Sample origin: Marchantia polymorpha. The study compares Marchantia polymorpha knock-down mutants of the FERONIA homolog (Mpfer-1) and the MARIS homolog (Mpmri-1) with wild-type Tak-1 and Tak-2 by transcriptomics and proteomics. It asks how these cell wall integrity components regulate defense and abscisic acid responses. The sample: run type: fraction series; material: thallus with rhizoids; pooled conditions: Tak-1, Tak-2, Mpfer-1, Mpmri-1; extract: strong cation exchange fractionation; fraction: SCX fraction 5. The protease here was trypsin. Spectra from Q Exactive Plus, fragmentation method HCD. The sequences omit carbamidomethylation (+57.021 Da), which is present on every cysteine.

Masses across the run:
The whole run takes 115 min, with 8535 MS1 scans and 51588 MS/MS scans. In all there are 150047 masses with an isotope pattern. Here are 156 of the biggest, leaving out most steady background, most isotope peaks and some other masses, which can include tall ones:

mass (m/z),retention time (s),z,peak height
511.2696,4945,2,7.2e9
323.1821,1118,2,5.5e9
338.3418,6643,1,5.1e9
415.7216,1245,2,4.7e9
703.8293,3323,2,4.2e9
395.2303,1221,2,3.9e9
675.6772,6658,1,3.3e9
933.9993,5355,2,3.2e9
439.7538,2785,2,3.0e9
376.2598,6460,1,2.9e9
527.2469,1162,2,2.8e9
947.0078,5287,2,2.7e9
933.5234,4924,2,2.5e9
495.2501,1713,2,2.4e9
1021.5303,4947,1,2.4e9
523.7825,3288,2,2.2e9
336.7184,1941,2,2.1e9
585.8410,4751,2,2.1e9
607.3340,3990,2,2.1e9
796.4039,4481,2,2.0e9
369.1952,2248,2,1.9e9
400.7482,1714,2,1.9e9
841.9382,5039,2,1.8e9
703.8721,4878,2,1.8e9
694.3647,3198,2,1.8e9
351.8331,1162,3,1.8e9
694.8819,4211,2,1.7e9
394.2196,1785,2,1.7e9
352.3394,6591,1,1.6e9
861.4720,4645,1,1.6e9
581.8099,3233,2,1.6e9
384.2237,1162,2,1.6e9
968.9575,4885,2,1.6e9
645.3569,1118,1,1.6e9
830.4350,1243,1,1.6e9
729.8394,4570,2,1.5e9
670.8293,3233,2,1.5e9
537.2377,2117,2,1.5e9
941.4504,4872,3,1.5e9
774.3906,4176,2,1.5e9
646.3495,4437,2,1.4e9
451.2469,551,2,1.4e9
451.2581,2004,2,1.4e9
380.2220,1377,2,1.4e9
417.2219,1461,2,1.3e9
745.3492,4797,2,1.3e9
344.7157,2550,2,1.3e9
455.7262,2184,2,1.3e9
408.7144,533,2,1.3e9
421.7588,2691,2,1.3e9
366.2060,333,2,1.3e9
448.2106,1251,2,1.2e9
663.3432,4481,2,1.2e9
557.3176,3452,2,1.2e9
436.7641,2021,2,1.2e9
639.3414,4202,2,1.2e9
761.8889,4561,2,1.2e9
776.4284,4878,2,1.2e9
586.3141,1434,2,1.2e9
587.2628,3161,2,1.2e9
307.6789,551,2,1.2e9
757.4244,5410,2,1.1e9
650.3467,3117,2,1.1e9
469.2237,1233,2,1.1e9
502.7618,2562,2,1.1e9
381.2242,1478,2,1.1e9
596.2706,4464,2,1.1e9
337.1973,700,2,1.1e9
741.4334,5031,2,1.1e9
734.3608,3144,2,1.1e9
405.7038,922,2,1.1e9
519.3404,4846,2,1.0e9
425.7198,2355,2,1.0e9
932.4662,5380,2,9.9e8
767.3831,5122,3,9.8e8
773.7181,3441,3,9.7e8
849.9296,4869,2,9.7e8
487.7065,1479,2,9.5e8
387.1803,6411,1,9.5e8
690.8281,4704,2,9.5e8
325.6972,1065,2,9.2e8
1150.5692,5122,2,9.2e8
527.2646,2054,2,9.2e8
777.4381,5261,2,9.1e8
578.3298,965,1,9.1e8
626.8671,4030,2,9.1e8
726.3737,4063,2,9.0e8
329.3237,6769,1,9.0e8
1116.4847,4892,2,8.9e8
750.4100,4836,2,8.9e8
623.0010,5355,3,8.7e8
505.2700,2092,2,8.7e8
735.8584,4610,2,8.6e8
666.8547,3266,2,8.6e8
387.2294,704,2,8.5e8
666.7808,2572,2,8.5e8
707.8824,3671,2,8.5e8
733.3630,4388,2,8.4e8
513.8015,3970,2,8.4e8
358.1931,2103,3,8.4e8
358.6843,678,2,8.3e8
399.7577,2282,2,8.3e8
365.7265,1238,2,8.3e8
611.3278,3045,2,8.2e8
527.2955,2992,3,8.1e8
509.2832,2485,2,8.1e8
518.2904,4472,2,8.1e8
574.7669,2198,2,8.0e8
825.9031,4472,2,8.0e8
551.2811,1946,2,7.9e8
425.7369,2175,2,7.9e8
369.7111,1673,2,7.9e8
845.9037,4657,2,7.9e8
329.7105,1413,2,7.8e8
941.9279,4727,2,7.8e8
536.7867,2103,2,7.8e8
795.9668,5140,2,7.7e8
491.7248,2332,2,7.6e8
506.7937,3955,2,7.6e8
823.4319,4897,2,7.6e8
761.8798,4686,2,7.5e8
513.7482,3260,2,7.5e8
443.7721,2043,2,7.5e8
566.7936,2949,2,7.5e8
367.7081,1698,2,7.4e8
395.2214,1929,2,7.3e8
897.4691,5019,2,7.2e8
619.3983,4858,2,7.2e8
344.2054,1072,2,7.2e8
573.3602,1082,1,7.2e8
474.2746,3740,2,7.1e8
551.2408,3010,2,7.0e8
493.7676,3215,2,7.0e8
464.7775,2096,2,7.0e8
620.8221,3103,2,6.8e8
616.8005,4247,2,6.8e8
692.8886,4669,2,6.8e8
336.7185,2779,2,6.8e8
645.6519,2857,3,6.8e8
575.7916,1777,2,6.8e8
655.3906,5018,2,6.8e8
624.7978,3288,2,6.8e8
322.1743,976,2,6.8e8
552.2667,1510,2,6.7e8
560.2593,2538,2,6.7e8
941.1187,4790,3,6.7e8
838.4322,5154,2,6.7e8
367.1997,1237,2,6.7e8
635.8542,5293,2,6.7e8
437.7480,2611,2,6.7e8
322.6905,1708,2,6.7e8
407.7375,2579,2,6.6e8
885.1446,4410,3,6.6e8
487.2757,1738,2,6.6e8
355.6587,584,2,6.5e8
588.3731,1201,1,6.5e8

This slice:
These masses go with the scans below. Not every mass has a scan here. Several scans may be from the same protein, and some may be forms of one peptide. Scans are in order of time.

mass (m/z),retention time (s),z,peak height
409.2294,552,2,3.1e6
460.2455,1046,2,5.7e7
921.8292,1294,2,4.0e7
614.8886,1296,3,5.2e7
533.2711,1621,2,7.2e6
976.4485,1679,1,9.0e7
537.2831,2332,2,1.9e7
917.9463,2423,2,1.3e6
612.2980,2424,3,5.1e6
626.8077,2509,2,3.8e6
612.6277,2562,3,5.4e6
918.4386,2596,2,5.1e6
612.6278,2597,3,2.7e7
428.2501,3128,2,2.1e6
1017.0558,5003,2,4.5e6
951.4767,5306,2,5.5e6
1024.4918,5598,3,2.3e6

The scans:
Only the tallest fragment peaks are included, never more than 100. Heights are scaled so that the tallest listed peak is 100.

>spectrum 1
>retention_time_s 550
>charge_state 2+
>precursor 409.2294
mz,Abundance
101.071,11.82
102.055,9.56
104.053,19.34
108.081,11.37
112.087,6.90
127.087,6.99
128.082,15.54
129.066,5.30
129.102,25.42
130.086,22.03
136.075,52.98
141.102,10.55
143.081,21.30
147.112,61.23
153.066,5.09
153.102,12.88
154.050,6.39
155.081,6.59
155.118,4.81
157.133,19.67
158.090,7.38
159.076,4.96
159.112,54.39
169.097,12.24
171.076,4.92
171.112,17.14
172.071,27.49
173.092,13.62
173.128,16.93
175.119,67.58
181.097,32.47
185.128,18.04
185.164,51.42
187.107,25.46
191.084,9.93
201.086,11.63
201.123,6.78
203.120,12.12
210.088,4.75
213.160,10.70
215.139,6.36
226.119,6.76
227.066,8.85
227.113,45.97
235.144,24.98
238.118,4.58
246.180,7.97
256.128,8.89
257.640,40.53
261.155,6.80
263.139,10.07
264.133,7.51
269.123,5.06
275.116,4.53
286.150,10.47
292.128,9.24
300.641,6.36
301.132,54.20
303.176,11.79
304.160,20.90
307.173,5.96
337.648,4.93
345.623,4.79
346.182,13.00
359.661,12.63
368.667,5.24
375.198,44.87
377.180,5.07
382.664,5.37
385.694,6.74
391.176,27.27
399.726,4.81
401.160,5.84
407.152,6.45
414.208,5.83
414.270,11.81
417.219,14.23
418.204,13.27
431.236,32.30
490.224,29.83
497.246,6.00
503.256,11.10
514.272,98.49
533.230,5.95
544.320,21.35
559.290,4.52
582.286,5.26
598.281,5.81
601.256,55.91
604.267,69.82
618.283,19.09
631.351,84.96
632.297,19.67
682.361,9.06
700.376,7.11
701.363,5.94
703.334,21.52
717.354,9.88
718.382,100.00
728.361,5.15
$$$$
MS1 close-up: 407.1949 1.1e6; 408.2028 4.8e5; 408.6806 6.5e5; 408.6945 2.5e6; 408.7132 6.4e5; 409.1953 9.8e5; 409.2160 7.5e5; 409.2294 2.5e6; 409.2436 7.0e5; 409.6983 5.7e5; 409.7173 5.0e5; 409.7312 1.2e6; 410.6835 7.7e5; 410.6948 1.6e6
Rank 1: VSSLQQR
ID confidence: 99%
Labelled peaks:
mz,ion
175.119,y1
303.176,y2
431.236,y3
544.320,y4
631.351,y5
718.382,y6
187.107,b2
158.090,y1-17
286.150,y2-17
414.208,y3-17
307.173,y5-18^2
700.376,y6-18
701.363,y6-17
169.097,b2-18
256.128,b3-18
159.112,a2
101.071,immonium Q
112.087,immonium R-17
Likely co-fragmented peptide: LAEQAER [z=2] - b2 185.128, y2 304.160, y3 375.198, y4 503.256, y5 632.297, y6 703.334

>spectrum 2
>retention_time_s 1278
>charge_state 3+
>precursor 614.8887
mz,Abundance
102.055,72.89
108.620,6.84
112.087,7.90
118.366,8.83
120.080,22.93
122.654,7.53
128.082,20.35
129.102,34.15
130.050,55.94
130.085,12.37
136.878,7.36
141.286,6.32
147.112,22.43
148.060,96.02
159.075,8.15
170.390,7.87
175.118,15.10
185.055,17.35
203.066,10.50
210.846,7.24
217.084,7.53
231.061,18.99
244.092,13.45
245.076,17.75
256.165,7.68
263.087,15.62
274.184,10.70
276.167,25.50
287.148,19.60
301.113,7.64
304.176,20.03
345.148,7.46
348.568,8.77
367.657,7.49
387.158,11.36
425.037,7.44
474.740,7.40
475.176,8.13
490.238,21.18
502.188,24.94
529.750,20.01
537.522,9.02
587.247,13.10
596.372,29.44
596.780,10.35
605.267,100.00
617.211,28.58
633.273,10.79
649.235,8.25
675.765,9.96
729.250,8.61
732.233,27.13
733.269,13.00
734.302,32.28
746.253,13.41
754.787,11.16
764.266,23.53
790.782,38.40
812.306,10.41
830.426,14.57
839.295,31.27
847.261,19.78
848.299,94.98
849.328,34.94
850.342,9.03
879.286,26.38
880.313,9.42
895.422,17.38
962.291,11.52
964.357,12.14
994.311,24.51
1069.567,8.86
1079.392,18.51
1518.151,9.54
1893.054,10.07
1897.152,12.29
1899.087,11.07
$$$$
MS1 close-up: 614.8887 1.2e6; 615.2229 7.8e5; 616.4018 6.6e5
Rank 1: FRGEDEDDDDRDDDE
ID confidence: 99%
Labelled peaks:
mz,ion
148.060,y1
263.087,y2
649.235,y5
764.266,y6
879.286,y7
994.311,y8
304.176,b2
490.238,b4
605.267,b5
734.302,b6
367.657,b6^2
849.328,b7
964.357,b8
1079.392,b9
675.765,b11^2
733.269,b12^2
790.782,b13^2
848.299,b14^2
130.050,y1-18
245.076,y2-18
746.253,y6-18
287.148,b2-17
587.247,b5-18
839.295,b14-18^2
203.066,DD-28 internal
231.061,DD internal
387.158,DDR internal
502.188,DDDR internal
102.055,immonium E
112.087,immonium R-17
120.080,immonium F

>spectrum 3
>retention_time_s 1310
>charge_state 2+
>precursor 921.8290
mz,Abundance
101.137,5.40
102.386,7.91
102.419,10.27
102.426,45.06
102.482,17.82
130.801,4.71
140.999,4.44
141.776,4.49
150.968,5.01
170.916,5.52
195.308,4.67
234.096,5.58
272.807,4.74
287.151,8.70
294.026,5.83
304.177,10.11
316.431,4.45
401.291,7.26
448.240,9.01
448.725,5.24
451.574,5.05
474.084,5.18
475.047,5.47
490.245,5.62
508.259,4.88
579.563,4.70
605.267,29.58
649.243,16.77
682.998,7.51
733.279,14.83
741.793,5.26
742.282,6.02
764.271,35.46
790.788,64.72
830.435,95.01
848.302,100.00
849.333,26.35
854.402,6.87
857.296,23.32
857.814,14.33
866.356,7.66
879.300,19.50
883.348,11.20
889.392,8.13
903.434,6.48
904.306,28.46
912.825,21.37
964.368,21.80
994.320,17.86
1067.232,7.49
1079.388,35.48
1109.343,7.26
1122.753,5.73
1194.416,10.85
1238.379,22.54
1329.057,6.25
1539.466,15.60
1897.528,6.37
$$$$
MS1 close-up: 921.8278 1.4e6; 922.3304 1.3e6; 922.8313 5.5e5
Same neutral mass as scan 2, at another charge. The peaks in common include that scan's b9, b12^2, b13^2, b14^2, y5, y6, y7 and y8.
Rank 1: FRGEDEDDDDRDDDE
ID confidence: 99%
Labelled peaks:
mz,ion
649.243,y5
764.271,y6
879.300,y7
994.320,y8
1109.343,y9
1238.379,y10
1539.466,y13
304.177,b2
490.245,b4
605.267,b5
849.333,b7
964.368,b8
1079.388,b9
1194.416,b10
733.279,b12^2
790.788,b13^2
848.302,b14^2
287.151,b2-17
912.825,precursor-18^2

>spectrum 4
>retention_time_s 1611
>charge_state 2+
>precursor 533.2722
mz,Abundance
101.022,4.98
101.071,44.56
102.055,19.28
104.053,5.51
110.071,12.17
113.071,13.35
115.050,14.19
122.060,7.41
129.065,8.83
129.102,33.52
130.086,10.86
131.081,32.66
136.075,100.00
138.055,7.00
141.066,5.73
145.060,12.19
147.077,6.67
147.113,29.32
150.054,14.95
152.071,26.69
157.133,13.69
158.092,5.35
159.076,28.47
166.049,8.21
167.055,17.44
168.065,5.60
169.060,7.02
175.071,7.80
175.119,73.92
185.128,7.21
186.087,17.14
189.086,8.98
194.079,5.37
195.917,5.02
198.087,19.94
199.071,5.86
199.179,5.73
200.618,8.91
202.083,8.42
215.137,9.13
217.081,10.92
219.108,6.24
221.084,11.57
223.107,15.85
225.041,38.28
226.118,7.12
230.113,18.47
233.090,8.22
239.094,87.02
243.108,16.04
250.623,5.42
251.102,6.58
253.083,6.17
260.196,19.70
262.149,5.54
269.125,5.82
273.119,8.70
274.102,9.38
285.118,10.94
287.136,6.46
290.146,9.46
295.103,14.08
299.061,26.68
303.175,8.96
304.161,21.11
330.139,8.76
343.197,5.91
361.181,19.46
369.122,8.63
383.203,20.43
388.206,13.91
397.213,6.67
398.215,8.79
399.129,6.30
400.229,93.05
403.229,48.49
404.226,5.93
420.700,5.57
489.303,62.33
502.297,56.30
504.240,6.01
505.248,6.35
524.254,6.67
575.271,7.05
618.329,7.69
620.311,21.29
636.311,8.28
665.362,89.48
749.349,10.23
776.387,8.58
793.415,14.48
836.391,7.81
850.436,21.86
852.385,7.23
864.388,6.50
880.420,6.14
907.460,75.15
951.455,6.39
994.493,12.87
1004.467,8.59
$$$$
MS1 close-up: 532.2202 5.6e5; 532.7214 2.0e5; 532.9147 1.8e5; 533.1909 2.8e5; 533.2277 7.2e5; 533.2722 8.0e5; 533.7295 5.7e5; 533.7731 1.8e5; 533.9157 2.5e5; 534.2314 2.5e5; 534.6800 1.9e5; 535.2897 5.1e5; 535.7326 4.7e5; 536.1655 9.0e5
Rank 1: ASGGQYVVER
ID confidence: 99%
Labelled peaks:
mz,ion
175.119,y1
304.161,y2
403.229,y3
502.297,y4
665.362,y5
793.415,y6
397.213,y6^2
850.436,y7
907.460,y8
994.493,y9
159.076,b2
273.119,b4
158.092,y1-17
287.136,y2-17
776.387,y6-17
388.206,y6-18^2
141.066,b2-18
198.087,b3-18
131.081,a2
202.083,SGG internal
243.108,GGQ internal
330.139,SGGQ internal
101.071,immonium Q
102.055,immonium E
136.075,immonium Y

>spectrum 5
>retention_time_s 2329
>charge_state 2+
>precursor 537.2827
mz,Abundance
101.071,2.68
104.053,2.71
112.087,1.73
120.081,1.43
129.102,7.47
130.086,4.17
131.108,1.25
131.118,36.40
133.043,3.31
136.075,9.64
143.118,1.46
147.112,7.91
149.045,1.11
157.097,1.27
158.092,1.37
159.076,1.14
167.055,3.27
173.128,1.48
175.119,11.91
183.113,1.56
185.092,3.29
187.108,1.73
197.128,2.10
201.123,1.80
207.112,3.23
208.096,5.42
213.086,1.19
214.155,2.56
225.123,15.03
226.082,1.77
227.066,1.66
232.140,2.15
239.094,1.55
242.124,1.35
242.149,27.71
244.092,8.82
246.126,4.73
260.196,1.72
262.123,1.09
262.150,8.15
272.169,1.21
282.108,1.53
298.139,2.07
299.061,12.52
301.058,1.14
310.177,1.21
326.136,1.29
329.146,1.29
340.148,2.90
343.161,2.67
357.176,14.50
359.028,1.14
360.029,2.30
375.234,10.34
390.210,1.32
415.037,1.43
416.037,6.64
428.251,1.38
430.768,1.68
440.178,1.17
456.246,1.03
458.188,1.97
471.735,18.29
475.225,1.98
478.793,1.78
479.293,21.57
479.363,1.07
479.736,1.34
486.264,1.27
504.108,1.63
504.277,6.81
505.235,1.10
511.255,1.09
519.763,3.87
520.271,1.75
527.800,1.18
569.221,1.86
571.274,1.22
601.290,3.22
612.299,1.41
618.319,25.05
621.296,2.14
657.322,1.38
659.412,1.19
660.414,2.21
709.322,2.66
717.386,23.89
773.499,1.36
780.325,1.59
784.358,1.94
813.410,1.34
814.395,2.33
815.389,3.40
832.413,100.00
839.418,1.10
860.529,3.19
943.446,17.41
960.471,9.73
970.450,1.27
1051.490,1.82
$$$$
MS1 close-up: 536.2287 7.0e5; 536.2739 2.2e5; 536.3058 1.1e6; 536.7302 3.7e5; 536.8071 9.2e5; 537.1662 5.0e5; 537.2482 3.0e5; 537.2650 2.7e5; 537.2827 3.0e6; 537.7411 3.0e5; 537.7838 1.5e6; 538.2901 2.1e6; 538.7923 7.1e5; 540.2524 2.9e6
Rank 1: LQDVNELSR
ID confidence: 99%
Labelled peaks:
mz,ion
175.119,y1
262.150,y2
375.234,y3
504.277,y4
618.319,y5
717.386,y6
832.413,y7
960.471,y8
242.149,b2
357.176,b3
456.246,b4
158.092,y1-17
486.264,y4-18
601.290,y5-17
814.395,y7-18
815.389,y7-17
943.446,y8-17
471.735,y8-18^2
225.123,b2-17
340.148,b3-17
214.155,a2
428.251,a4
173.128,LS-28 internal
183.113,LS-18 internal
201.123,LS internal
244.092,QD internal
329.146,DVN internal
343.161,QDV internal
458.188,DVNE internal
101.071,immonium Q
112.087,immonium R-17

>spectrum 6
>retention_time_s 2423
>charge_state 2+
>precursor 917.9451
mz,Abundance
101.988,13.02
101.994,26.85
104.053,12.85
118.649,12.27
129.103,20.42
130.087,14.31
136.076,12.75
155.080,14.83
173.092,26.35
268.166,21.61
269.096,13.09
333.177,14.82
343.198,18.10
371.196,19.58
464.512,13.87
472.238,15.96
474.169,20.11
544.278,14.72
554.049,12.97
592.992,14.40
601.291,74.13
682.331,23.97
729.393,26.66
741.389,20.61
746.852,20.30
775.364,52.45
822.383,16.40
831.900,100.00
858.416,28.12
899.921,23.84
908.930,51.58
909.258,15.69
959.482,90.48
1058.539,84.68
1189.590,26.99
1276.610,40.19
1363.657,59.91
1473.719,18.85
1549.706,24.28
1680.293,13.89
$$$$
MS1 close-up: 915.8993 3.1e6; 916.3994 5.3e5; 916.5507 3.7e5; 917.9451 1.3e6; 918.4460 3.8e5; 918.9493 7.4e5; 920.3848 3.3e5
Rank 1: ATLGESSMVTEKGPNGEK
ID confidence: 99%
Labelled peaks:
mz,ion
333.177,y3
544.278,y5
601.291,y6
729.393,y7
858.416,y8
959.482,y9
1058.539,y10
1189.590,y11
1276.610,y12
1363.657,y13
682.331,y13^2
746.852,y14^2
1549.706,y15
775.364,y15^2
831.900,y16^2
173.092,b2
343.198,b4
472.238,b5
129.103,y1-18
130.087,y1-17
155.080,b2-18
268.166,b3-18
908.930,precursor-18^2
104.053,immonium M

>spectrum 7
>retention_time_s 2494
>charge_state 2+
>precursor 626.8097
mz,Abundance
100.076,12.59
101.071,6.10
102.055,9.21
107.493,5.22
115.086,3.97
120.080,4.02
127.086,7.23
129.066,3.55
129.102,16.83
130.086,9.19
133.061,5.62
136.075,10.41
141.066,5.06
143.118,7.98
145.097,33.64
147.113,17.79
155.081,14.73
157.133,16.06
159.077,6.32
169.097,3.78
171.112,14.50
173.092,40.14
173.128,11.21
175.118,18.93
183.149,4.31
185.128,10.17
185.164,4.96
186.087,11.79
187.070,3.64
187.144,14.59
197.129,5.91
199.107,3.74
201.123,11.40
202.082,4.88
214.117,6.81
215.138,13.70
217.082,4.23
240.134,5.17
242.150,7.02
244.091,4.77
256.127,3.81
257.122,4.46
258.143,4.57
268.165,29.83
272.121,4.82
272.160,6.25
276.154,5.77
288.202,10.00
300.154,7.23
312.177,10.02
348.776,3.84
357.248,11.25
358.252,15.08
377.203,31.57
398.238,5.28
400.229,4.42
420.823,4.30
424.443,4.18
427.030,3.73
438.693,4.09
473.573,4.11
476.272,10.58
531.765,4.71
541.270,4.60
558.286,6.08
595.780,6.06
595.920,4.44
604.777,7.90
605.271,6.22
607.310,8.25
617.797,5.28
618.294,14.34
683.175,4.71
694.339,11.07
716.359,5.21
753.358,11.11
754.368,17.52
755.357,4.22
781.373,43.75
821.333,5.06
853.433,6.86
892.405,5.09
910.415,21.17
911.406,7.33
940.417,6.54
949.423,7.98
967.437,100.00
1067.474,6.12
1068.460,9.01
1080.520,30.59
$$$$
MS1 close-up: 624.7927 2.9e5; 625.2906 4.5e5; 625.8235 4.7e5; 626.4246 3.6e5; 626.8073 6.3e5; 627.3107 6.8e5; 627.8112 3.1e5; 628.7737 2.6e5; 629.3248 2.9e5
Against scan 6, this peptide measures about 582.27 Da lighter. The peaks in common include scan 6's b2. Shifted by that mass: scan 6's y8 to 276.154 (y2 here), y9 to 377.203 (y3 here), y10 to 476.272 (y4 here), y11 to 607.310 (y5 here), y12 to 694.339 (y6 here).
Rank 1: ATLGESSMVTEK
ID confidence: 99%
Labelled peaks:
mz,ion
147.113,y1
276.154,y2
377.203,y3
476.272,y4
607.310,y5
694.339,y6
781.373,y7
910.415,y8
967.437,y9
1080.520,y10
173.092,b2
129.102,y1-18
130.086,y1-17
258.143,y2-18
892.405,y8-18
949.423,y9-18
155.081,b2-18
268.165,b3-18
145.097,a2
617.797,precursor-18^2
618.294,precursor-17^2
143.118,LG-28 internal
159.077,GE-28 internal
171.112,LG internal
173.128,VT-28 internal
187.070,GE internal
187.144,TL-28 internal
197.129,TL-18 internal
201.123,VT internal
215.138,TL internal
217.082,ES internal
272.160,TLG internal
300.154,LGE internal
102.055,immonium E

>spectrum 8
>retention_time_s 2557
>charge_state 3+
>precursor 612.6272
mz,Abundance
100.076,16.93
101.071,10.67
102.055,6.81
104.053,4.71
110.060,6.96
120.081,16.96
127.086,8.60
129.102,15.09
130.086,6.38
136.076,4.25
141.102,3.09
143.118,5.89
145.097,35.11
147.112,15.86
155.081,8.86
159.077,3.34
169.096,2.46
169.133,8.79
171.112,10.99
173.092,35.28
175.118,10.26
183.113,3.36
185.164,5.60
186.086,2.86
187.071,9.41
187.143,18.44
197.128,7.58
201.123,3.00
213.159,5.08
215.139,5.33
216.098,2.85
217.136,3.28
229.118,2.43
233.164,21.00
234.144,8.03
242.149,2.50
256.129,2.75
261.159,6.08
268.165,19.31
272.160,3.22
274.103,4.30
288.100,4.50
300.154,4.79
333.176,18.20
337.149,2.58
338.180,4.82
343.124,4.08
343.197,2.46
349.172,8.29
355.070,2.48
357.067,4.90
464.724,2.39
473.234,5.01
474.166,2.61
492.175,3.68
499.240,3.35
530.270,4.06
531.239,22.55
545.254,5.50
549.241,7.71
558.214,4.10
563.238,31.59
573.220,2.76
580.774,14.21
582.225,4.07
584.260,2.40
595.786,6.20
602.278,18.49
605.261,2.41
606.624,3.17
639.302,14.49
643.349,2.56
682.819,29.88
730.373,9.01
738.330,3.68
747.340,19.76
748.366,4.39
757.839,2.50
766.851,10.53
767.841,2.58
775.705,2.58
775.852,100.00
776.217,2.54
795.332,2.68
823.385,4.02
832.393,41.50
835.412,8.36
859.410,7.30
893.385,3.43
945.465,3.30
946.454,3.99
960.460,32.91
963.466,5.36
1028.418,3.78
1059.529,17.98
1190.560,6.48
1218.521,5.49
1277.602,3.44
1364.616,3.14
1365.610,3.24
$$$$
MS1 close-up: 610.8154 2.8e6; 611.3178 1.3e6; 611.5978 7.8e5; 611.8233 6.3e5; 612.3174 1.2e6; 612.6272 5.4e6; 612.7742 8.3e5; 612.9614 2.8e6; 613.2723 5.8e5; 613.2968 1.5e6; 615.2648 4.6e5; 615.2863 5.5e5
Relative to scan 6, the neutral mass is about 0.98 Da heavier. Recurring here: that scan's b2, b4 and y3. Moved by the same mass: that scan's y5 to 545.254, y6 to 602.278, y7 to 730.373, y8 to 859.410, y9 to 960.460.
Rank 1: ATLGESSMVTEKGPN(+0.98)GEK
ID confidence: 98%
Labelled peaks:
mz,ion
147.112,y1
333.176,y3
545.254,y5
602.278,y6
730.373,y7
859.410,y8
960.460,y9
1059.529,y10
530.270,y10^2
1190.560,y11
595.786,y11^2
1277.602,y12
639.302,y12^2
682.819,y13^2
747.340,y14^2
775.852,y15^2
832.393,y16^2
173.092,b2
343.197,b4
129.102,y1-18
130.086,y1-17
584.260,y6-18
738.330,y14-18^2
766.851,y15-18^2
823.385,y16-18^2
155.081,b2-18
268.165,b3-18
145.097,a2
606.624,precursor-18^3
143.118,LG-28 internal
159.077,GE-28 internal
171.112,LG internal
183.113,VT-18 internal
187.071,GE internal
187.143,TL-28 internal
197.128,TL-18 internal
201.123,VT internal
215.139,TL internal
272.160,TLG internal
274.103,GES internal
300.154,LGE internal
102.055,immonium E
104.053,immonium M

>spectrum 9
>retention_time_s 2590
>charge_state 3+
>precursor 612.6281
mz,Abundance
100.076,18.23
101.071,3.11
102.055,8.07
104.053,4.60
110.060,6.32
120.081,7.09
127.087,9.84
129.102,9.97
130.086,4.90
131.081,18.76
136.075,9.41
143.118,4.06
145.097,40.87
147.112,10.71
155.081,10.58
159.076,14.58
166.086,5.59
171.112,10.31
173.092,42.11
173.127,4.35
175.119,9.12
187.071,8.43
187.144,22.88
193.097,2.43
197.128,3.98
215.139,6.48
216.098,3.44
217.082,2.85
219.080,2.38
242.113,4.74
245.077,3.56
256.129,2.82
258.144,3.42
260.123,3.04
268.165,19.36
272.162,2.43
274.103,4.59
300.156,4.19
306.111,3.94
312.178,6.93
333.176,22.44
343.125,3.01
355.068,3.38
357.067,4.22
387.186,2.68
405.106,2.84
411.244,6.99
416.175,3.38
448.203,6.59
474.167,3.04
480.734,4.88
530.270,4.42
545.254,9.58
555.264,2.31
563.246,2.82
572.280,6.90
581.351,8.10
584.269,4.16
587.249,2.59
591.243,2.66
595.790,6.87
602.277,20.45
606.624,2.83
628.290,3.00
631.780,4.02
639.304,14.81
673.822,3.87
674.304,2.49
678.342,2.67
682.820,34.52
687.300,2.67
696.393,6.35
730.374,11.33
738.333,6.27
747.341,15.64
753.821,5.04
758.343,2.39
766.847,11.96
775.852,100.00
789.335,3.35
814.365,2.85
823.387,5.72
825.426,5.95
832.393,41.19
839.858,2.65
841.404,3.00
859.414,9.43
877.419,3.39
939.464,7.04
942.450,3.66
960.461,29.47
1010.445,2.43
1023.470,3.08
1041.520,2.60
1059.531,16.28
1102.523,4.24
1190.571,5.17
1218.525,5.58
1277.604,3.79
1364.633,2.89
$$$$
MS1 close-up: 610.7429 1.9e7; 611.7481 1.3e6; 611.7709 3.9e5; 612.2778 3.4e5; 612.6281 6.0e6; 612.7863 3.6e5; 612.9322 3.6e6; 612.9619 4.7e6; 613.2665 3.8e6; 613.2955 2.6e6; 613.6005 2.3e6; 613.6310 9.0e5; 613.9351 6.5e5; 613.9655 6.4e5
Same precursor as scan 8. Shared peaks include that scan's y11, y11^2, y12, y12^2, y13^2, y14^2, y15^2 and y16^2.
Rank 1: ATLGESSMVTEKGPN(+0.98)GEK
ID confidence: 99%
Labelled peaks:
mz,ion
147.112,y1
333.176,y3
448.203,y4
545.254,y5
602.277,y6
730.374,y7
859.414,y8
960.461,y9
480.734,y9^2
1059.531,y10
530.270,y10^2
1190.571,y11
595.790,y11^2
1277.604,y12
639.304,y12^2
1364.633,y13
682.820,y13^2
747.341,y14^2
775.852,y15^2
832.393,y16^2
555.264,y16^3
173.092,b2
129.102,y1-18
130.086,y1-17
258.144,y2-18
584.269,y6-18
841.404,y8-18
942.450,y9-18
1041.520,y10-18
674.304,y13-17^2
738.333,y14-18^2
766.847,y15-18^2
823.387,y16-18^2
155.081,b2-18
268.165,b3-18
628.290,b7-18
145.097,a2
606.624,precursor-18^3
143.118,LG-28 internal
159.076,GE-28 internal
171.112,LG internal
187.071,GE internal
187.144,TL-28 internal
197.128,TL-18 internal
215.139,TL internal
217.082,ES internal
219.080,SM internal
272.162,TLG internal
274.103,GES internal
300.156,LGE internal
306.111,SSM internal
387.186,LGES internal
102.055,immonium E
104.053,immonium M

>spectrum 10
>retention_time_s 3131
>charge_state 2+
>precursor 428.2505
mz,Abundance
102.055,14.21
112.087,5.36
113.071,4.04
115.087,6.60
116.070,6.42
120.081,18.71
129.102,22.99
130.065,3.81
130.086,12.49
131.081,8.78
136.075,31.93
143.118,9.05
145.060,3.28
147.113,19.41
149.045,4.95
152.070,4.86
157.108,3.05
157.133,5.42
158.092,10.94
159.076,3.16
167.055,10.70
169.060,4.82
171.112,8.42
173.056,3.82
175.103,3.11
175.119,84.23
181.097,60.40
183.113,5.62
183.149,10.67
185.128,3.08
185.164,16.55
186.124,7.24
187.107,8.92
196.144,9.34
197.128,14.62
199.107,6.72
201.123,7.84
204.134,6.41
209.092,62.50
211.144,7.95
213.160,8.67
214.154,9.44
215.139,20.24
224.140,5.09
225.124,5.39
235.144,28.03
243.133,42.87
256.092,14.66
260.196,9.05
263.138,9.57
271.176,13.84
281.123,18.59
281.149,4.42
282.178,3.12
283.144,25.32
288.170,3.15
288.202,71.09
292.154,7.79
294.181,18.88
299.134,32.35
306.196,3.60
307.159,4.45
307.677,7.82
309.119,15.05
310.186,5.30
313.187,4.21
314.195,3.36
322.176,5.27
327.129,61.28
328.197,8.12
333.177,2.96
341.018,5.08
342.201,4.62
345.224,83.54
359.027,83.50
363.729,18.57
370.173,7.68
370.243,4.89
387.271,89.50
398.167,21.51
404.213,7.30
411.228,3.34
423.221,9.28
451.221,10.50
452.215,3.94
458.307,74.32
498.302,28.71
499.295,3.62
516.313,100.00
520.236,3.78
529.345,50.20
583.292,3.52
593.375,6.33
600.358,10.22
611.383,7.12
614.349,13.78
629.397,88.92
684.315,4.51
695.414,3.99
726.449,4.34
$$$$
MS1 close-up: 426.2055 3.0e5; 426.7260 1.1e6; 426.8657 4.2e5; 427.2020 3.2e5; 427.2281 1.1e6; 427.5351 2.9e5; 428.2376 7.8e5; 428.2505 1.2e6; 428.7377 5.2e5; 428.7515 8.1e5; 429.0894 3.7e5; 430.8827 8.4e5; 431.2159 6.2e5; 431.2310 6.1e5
Rank 1: EPLEVLR
ID confidence: 98%
Labelled peaks:
mz,ion
175.119,y1
288.202,y2
387.271,y3
516.313,y4
629.397,y5
726.449,y6
363.729,y6^2
157.108,y1-18
158.092,y1-17
271.176,y2-17
370.243,y3-17
498.302,y4-18
611.383,y5-18
306.196,y5-18^2
209.092,b2-18
322.176,b3-18
451.221,b4-18
102.055,a1
199.107,a2
342.201,LEV internal
112.087,immonium R-17

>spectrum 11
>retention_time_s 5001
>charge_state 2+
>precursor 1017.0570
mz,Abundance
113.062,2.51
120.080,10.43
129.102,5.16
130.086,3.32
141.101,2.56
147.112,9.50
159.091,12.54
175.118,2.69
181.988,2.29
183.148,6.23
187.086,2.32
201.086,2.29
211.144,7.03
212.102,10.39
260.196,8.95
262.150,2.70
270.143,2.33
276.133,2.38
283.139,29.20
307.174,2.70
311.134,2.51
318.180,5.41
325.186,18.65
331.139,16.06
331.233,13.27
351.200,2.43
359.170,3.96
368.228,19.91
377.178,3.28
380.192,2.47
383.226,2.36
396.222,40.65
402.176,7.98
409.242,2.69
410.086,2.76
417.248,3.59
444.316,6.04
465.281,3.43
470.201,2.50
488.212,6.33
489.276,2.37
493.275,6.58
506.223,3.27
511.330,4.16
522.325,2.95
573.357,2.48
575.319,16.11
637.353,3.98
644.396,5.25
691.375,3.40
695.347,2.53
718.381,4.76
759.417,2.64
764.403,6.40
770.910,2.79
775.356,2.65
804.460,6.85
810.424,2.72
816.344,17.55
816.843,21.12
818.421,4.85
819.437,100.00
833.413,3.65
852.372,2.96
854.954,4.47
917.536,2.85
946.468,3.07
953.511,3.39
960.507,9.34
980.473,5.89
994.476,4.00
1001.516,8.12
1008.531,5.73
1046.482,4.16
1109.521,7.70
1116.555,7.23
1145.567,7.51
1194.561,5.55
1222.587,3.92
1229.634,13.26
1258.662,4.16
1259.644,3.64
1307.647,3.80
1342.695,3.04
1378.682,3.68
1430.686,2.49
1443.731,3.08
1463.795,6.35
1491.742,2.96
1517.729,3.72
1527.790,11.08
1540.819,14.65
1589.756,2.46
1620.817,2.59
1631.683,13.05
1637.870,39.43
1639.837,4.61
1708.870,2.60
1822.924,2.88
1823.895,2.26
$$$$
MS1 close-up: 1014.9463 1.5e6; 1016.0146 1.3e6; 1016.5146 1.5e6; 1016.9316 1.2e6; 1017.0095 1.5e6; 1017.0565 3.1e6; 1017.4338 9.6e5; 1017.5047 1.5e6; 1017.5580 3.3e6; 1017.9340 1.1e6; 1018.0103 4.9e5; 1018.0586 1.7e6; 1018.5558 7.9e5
Rank 1: LPNAPPTILDNQDAEIALK
ID confidence: 90%
Labelled peaks:
mz,ion
147.112,y1
260.196,y2
331.233,y3
444.316,y4
573.357,y5
644.396,y6
759.417,y7
1001.516,y9
1116.555,y10
1229.634,y11
1540.819,y14
770.910,y14^2
1637.870,y15
819.437,y15^2
854.954,y16^2
960.507,y18^2
211.144,b2
325.186,b3
396.222,b4
493.275,b5
691.375,b7
804.460,b8
917.536,b9
129.102,y1-18
130.086,y1-17
307.174,b3-18
183.148,a2
368.228,a4
465.281,a5
1008.531,precursor-17^2
201.086,AE internal
212.102,PN internal
283.139,PNA internal
380.192,PNAP internal
409.242,PPTI internal
522.325,PPTIL internal
637.353,PPTILD internal

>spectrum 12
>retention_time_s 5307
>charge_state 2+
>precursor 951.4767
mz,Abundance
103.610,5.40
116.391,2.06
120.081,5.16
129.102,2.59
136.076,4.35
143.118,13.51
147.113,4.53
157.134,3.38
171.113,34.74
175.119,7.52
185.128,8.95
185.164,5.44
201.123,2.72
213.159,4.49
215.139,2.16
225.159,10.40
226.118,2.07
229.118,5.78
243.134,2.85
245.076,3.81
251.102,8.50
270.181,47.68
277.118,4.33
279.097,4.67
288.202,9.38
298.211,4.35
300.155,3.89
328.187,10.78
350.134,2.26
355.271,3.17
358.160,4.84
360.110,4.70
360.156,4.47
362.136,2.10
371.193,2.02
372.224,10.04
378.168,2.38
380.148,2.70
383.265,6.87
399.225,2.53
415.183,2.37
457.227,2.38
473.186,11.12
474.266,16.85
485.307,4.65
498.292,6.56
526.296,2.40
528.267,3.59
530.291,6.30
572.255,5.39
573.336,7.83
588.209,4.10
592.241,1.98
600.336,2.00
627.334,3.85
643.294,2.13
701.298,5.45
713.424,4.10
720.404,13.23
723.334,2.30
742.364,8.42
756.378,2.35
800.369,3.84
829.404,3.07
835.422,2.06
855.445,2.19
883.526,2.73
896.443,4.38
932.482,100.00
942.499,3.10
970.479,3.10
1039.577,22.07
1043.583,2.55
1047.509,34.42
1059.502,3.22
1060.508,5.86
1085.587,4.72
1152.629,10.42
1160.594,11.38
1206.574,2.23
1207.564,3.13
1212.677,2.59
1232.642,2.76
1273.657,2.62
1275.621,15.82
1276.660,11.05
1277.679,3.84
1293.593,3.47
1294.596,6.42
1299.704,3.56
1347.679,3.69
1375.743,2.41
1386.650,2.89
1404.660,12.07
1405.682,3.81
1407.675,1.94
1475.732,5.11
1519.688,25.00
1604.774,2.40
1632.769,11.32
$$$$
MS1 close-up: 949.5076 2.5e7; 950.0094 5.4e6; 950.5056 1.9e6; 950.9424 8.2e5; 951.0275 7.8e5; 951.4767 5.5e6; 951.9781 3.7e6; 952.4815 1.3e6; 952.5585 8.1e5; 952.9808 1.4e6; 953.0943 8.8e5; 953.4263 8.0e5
Rank 1: AVVLDEDLDPDFVGEIR
ID confidence: 99%
Labelled peaks:
mz,ion
175.119,y1
288.202,y2
474.266,y4
573.336,y5
720.404,y6
835.422,y7
932.482,y8
1047.509,y9
1160.594,y10
1275.621,y11
1404.660,y12
1519.688,y13
1632.769,y14
171.113,b2
270.181,b3
383.265,b4
498.292,b5
627.334,b6
742.364,b7
855.445,b8
970.479,b9
1386.650,y12-18
143.118,a2
355.271,a4
185.164,VL-28 internal
201.123,LD-28 internal
213.159,VL internal
215.139,EI-28 internal
229.118,LD internal
243.134,EI internal
245.076,DE internal
300.155,GEI internal
328.187,VLD internal
358.160,LDE internal
360.156,PDF internal
399.225,VGEI internal
457.227,VLDE internal
473.186,LDED internal
120.081,immonium F

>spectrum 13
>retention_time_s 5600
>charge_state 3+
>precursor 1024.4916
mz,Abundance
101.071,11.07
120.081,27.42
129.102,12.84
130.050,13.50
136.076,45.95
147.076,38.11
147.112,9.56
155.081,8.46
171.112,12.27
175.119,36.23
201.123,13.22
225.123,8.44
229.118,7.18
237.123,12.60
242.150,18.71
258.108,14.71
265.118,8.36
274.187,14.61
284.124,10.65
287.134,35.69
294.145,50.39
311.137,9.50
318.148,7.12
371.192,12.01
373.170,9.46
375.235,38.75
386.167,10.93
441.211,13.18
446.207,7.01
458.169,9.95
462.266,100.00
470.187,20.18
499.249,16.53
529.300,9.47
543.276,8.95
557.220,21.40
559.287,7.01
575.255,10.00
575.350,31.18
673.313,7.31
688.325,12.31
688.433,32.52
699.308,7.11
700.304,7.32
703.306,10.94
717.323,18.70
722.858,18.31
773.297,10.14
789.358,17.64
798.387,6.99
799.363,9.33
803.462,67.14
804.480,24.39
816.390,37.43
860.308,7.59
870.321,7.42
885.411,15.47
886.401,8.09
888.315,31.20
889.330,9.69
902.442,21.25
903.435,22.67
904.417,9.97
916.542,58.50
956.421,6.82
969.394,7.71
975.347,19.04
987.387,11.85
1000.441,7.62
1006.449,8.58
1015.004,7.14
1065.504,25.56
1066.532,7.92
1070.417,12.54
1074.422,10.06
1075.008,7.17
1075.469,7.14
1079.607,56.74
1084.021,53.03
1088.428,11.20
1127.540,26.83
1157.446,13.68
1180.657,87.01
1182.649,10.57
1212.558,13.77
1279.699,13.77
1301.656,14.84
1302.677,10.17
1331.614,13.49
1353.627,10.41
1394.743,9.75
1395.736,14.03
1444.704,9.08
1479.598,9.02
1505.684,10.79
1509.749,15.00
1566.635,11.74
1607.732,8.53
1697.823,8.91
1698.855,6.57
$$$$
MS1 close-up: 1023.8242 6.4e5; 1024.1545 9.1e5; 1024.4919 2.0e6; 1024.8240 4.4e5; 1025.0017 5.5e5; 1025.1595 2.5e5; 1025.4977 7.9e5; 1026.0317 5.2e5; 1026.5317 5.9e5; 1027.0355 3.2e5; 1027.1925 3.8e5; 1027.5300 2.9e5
Rank 1: LQEQSMVSPGEGESTDDVTYLDLLSTVR isolated at M+2
ID confidence: 99%
Labelled peaks:
mz,ion
175.119,y1
274.187,y2
375.235,y3
462.266,y4
575.350,y5
688.433,y6
803.462,y7
916.542,y8
1079.607,y9
1180.657,y10
1394.743,y12
1084.021,y20^2
1127.540,y21^2
242.150,b2
371.192,b3
499.249,b4
717.323,b6
816.390,b7
1075.008,y20-18^2
225.123,b2-17
699.308,b6-18
798.387,b7-18
799.363,b7-17
885.411,b8-18
886.401,b8-17
155.081,PG internal
201.123,VT internal
229.118,LD internal
237.123,TY-28 internal
258.108,QE internal
265.118,TY internal
284.124,PGE internal
318.148,SMV internal
386.167,QEQ internal
446.207,QSMV internal
470.187,PGEGE internal
557.220,PGEGES internal
101.071,immonium Q
136.076,immonium Y
1395.736,y12+i

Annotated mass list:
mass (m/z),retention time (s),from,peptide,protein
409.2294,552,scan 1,VSSLQQR,Nuclear pore complex protein Nup205 (A0A176WBF7)
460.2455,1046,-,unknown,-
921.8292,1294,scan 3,FRGEDEDDDDRDDDE,Water stress and hypersensitive response domain-containing protein (A0A176WL85)
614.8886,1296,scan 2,FRGEDEDDDDRDDDE,Water stress and hypersensitive response domain-containing protein (A0A176WL85)
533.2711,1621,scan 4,ASGGQYVVER,Nuclear pore complex protein Nup205 (A0A176WBF7)
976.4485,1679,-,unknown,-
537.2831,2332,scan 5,LQDVNELSR,Nuclear pore complex protein Nup205 (A0A176WBF7)
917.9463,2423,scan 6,ATLGESSMVTEKGPNGEK,Water stress and hypersensitive response domain-containing protein (A0A176WL85)
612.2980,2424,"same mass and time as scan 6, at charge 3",ATLGESSMVTEKGPNGEK,Water stress and hypersensitive response domain-containing protein (A0A176WL85)
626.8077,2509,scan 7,ATLGESSMVTEK,Water stress and hypersensitive response domain-containing protein (A0A176WL85)
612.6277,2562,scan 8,ATLGESSMVTEKGPN(+0.98)GEK,Water stress and hypersensitive response domain-containing protein (A0A176WL85)
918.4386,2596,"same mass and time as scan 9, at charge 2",ATLGESSMVTEKGPN(+0.98)GEK,Water stress and hypersensitive response domain-containing protein (A0A176WL85)
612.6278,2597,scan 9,ATLGESSMVTEKGPN(+0.98)GEK,Water stress and hypersensitive response domain-containing protein (A0A176WL85)
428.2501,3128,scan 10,EPLEVLR,Nuclear pore complex protein Nup205 (A0A176WBF7)
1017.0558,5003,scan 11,LPNAPPTILDNQDAEIALK,Nuclear pore complex protein Nup205 (A0A176WBF7)
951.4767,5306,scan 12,AVVLDEDLDPDFVGEIR,Nuclear pore complex protein Nup205 (A0A176WBF7)
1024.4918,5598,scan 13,LQEQSMVSPGEGESTDDVTYLDLLSTVR isolated at M+2,Nuclear pore complex protein Nup205 (A0A176WBF7)

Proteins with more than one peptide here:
- Scans 1, 4, 5, 10, 11, 12 and 13: 7 peptides of Nuclear pore complex protein Nup205 (AXG93_977s1120, A0A176WBF7). These scans cover residues 63-81, 110-116, 139-155, 1036-1042, 1283-1310, 1708-1717 and 1751-1759 of its 1899 residues.
- Scans 2, 3, 6, 7, 8 and 9: 3 peptides of Water stress and hypersensitive response domain-containing protein (AXG93_4689s1100, A0A176WL85). These scans cover residues 226-243 and 302-316 of its 340 residues.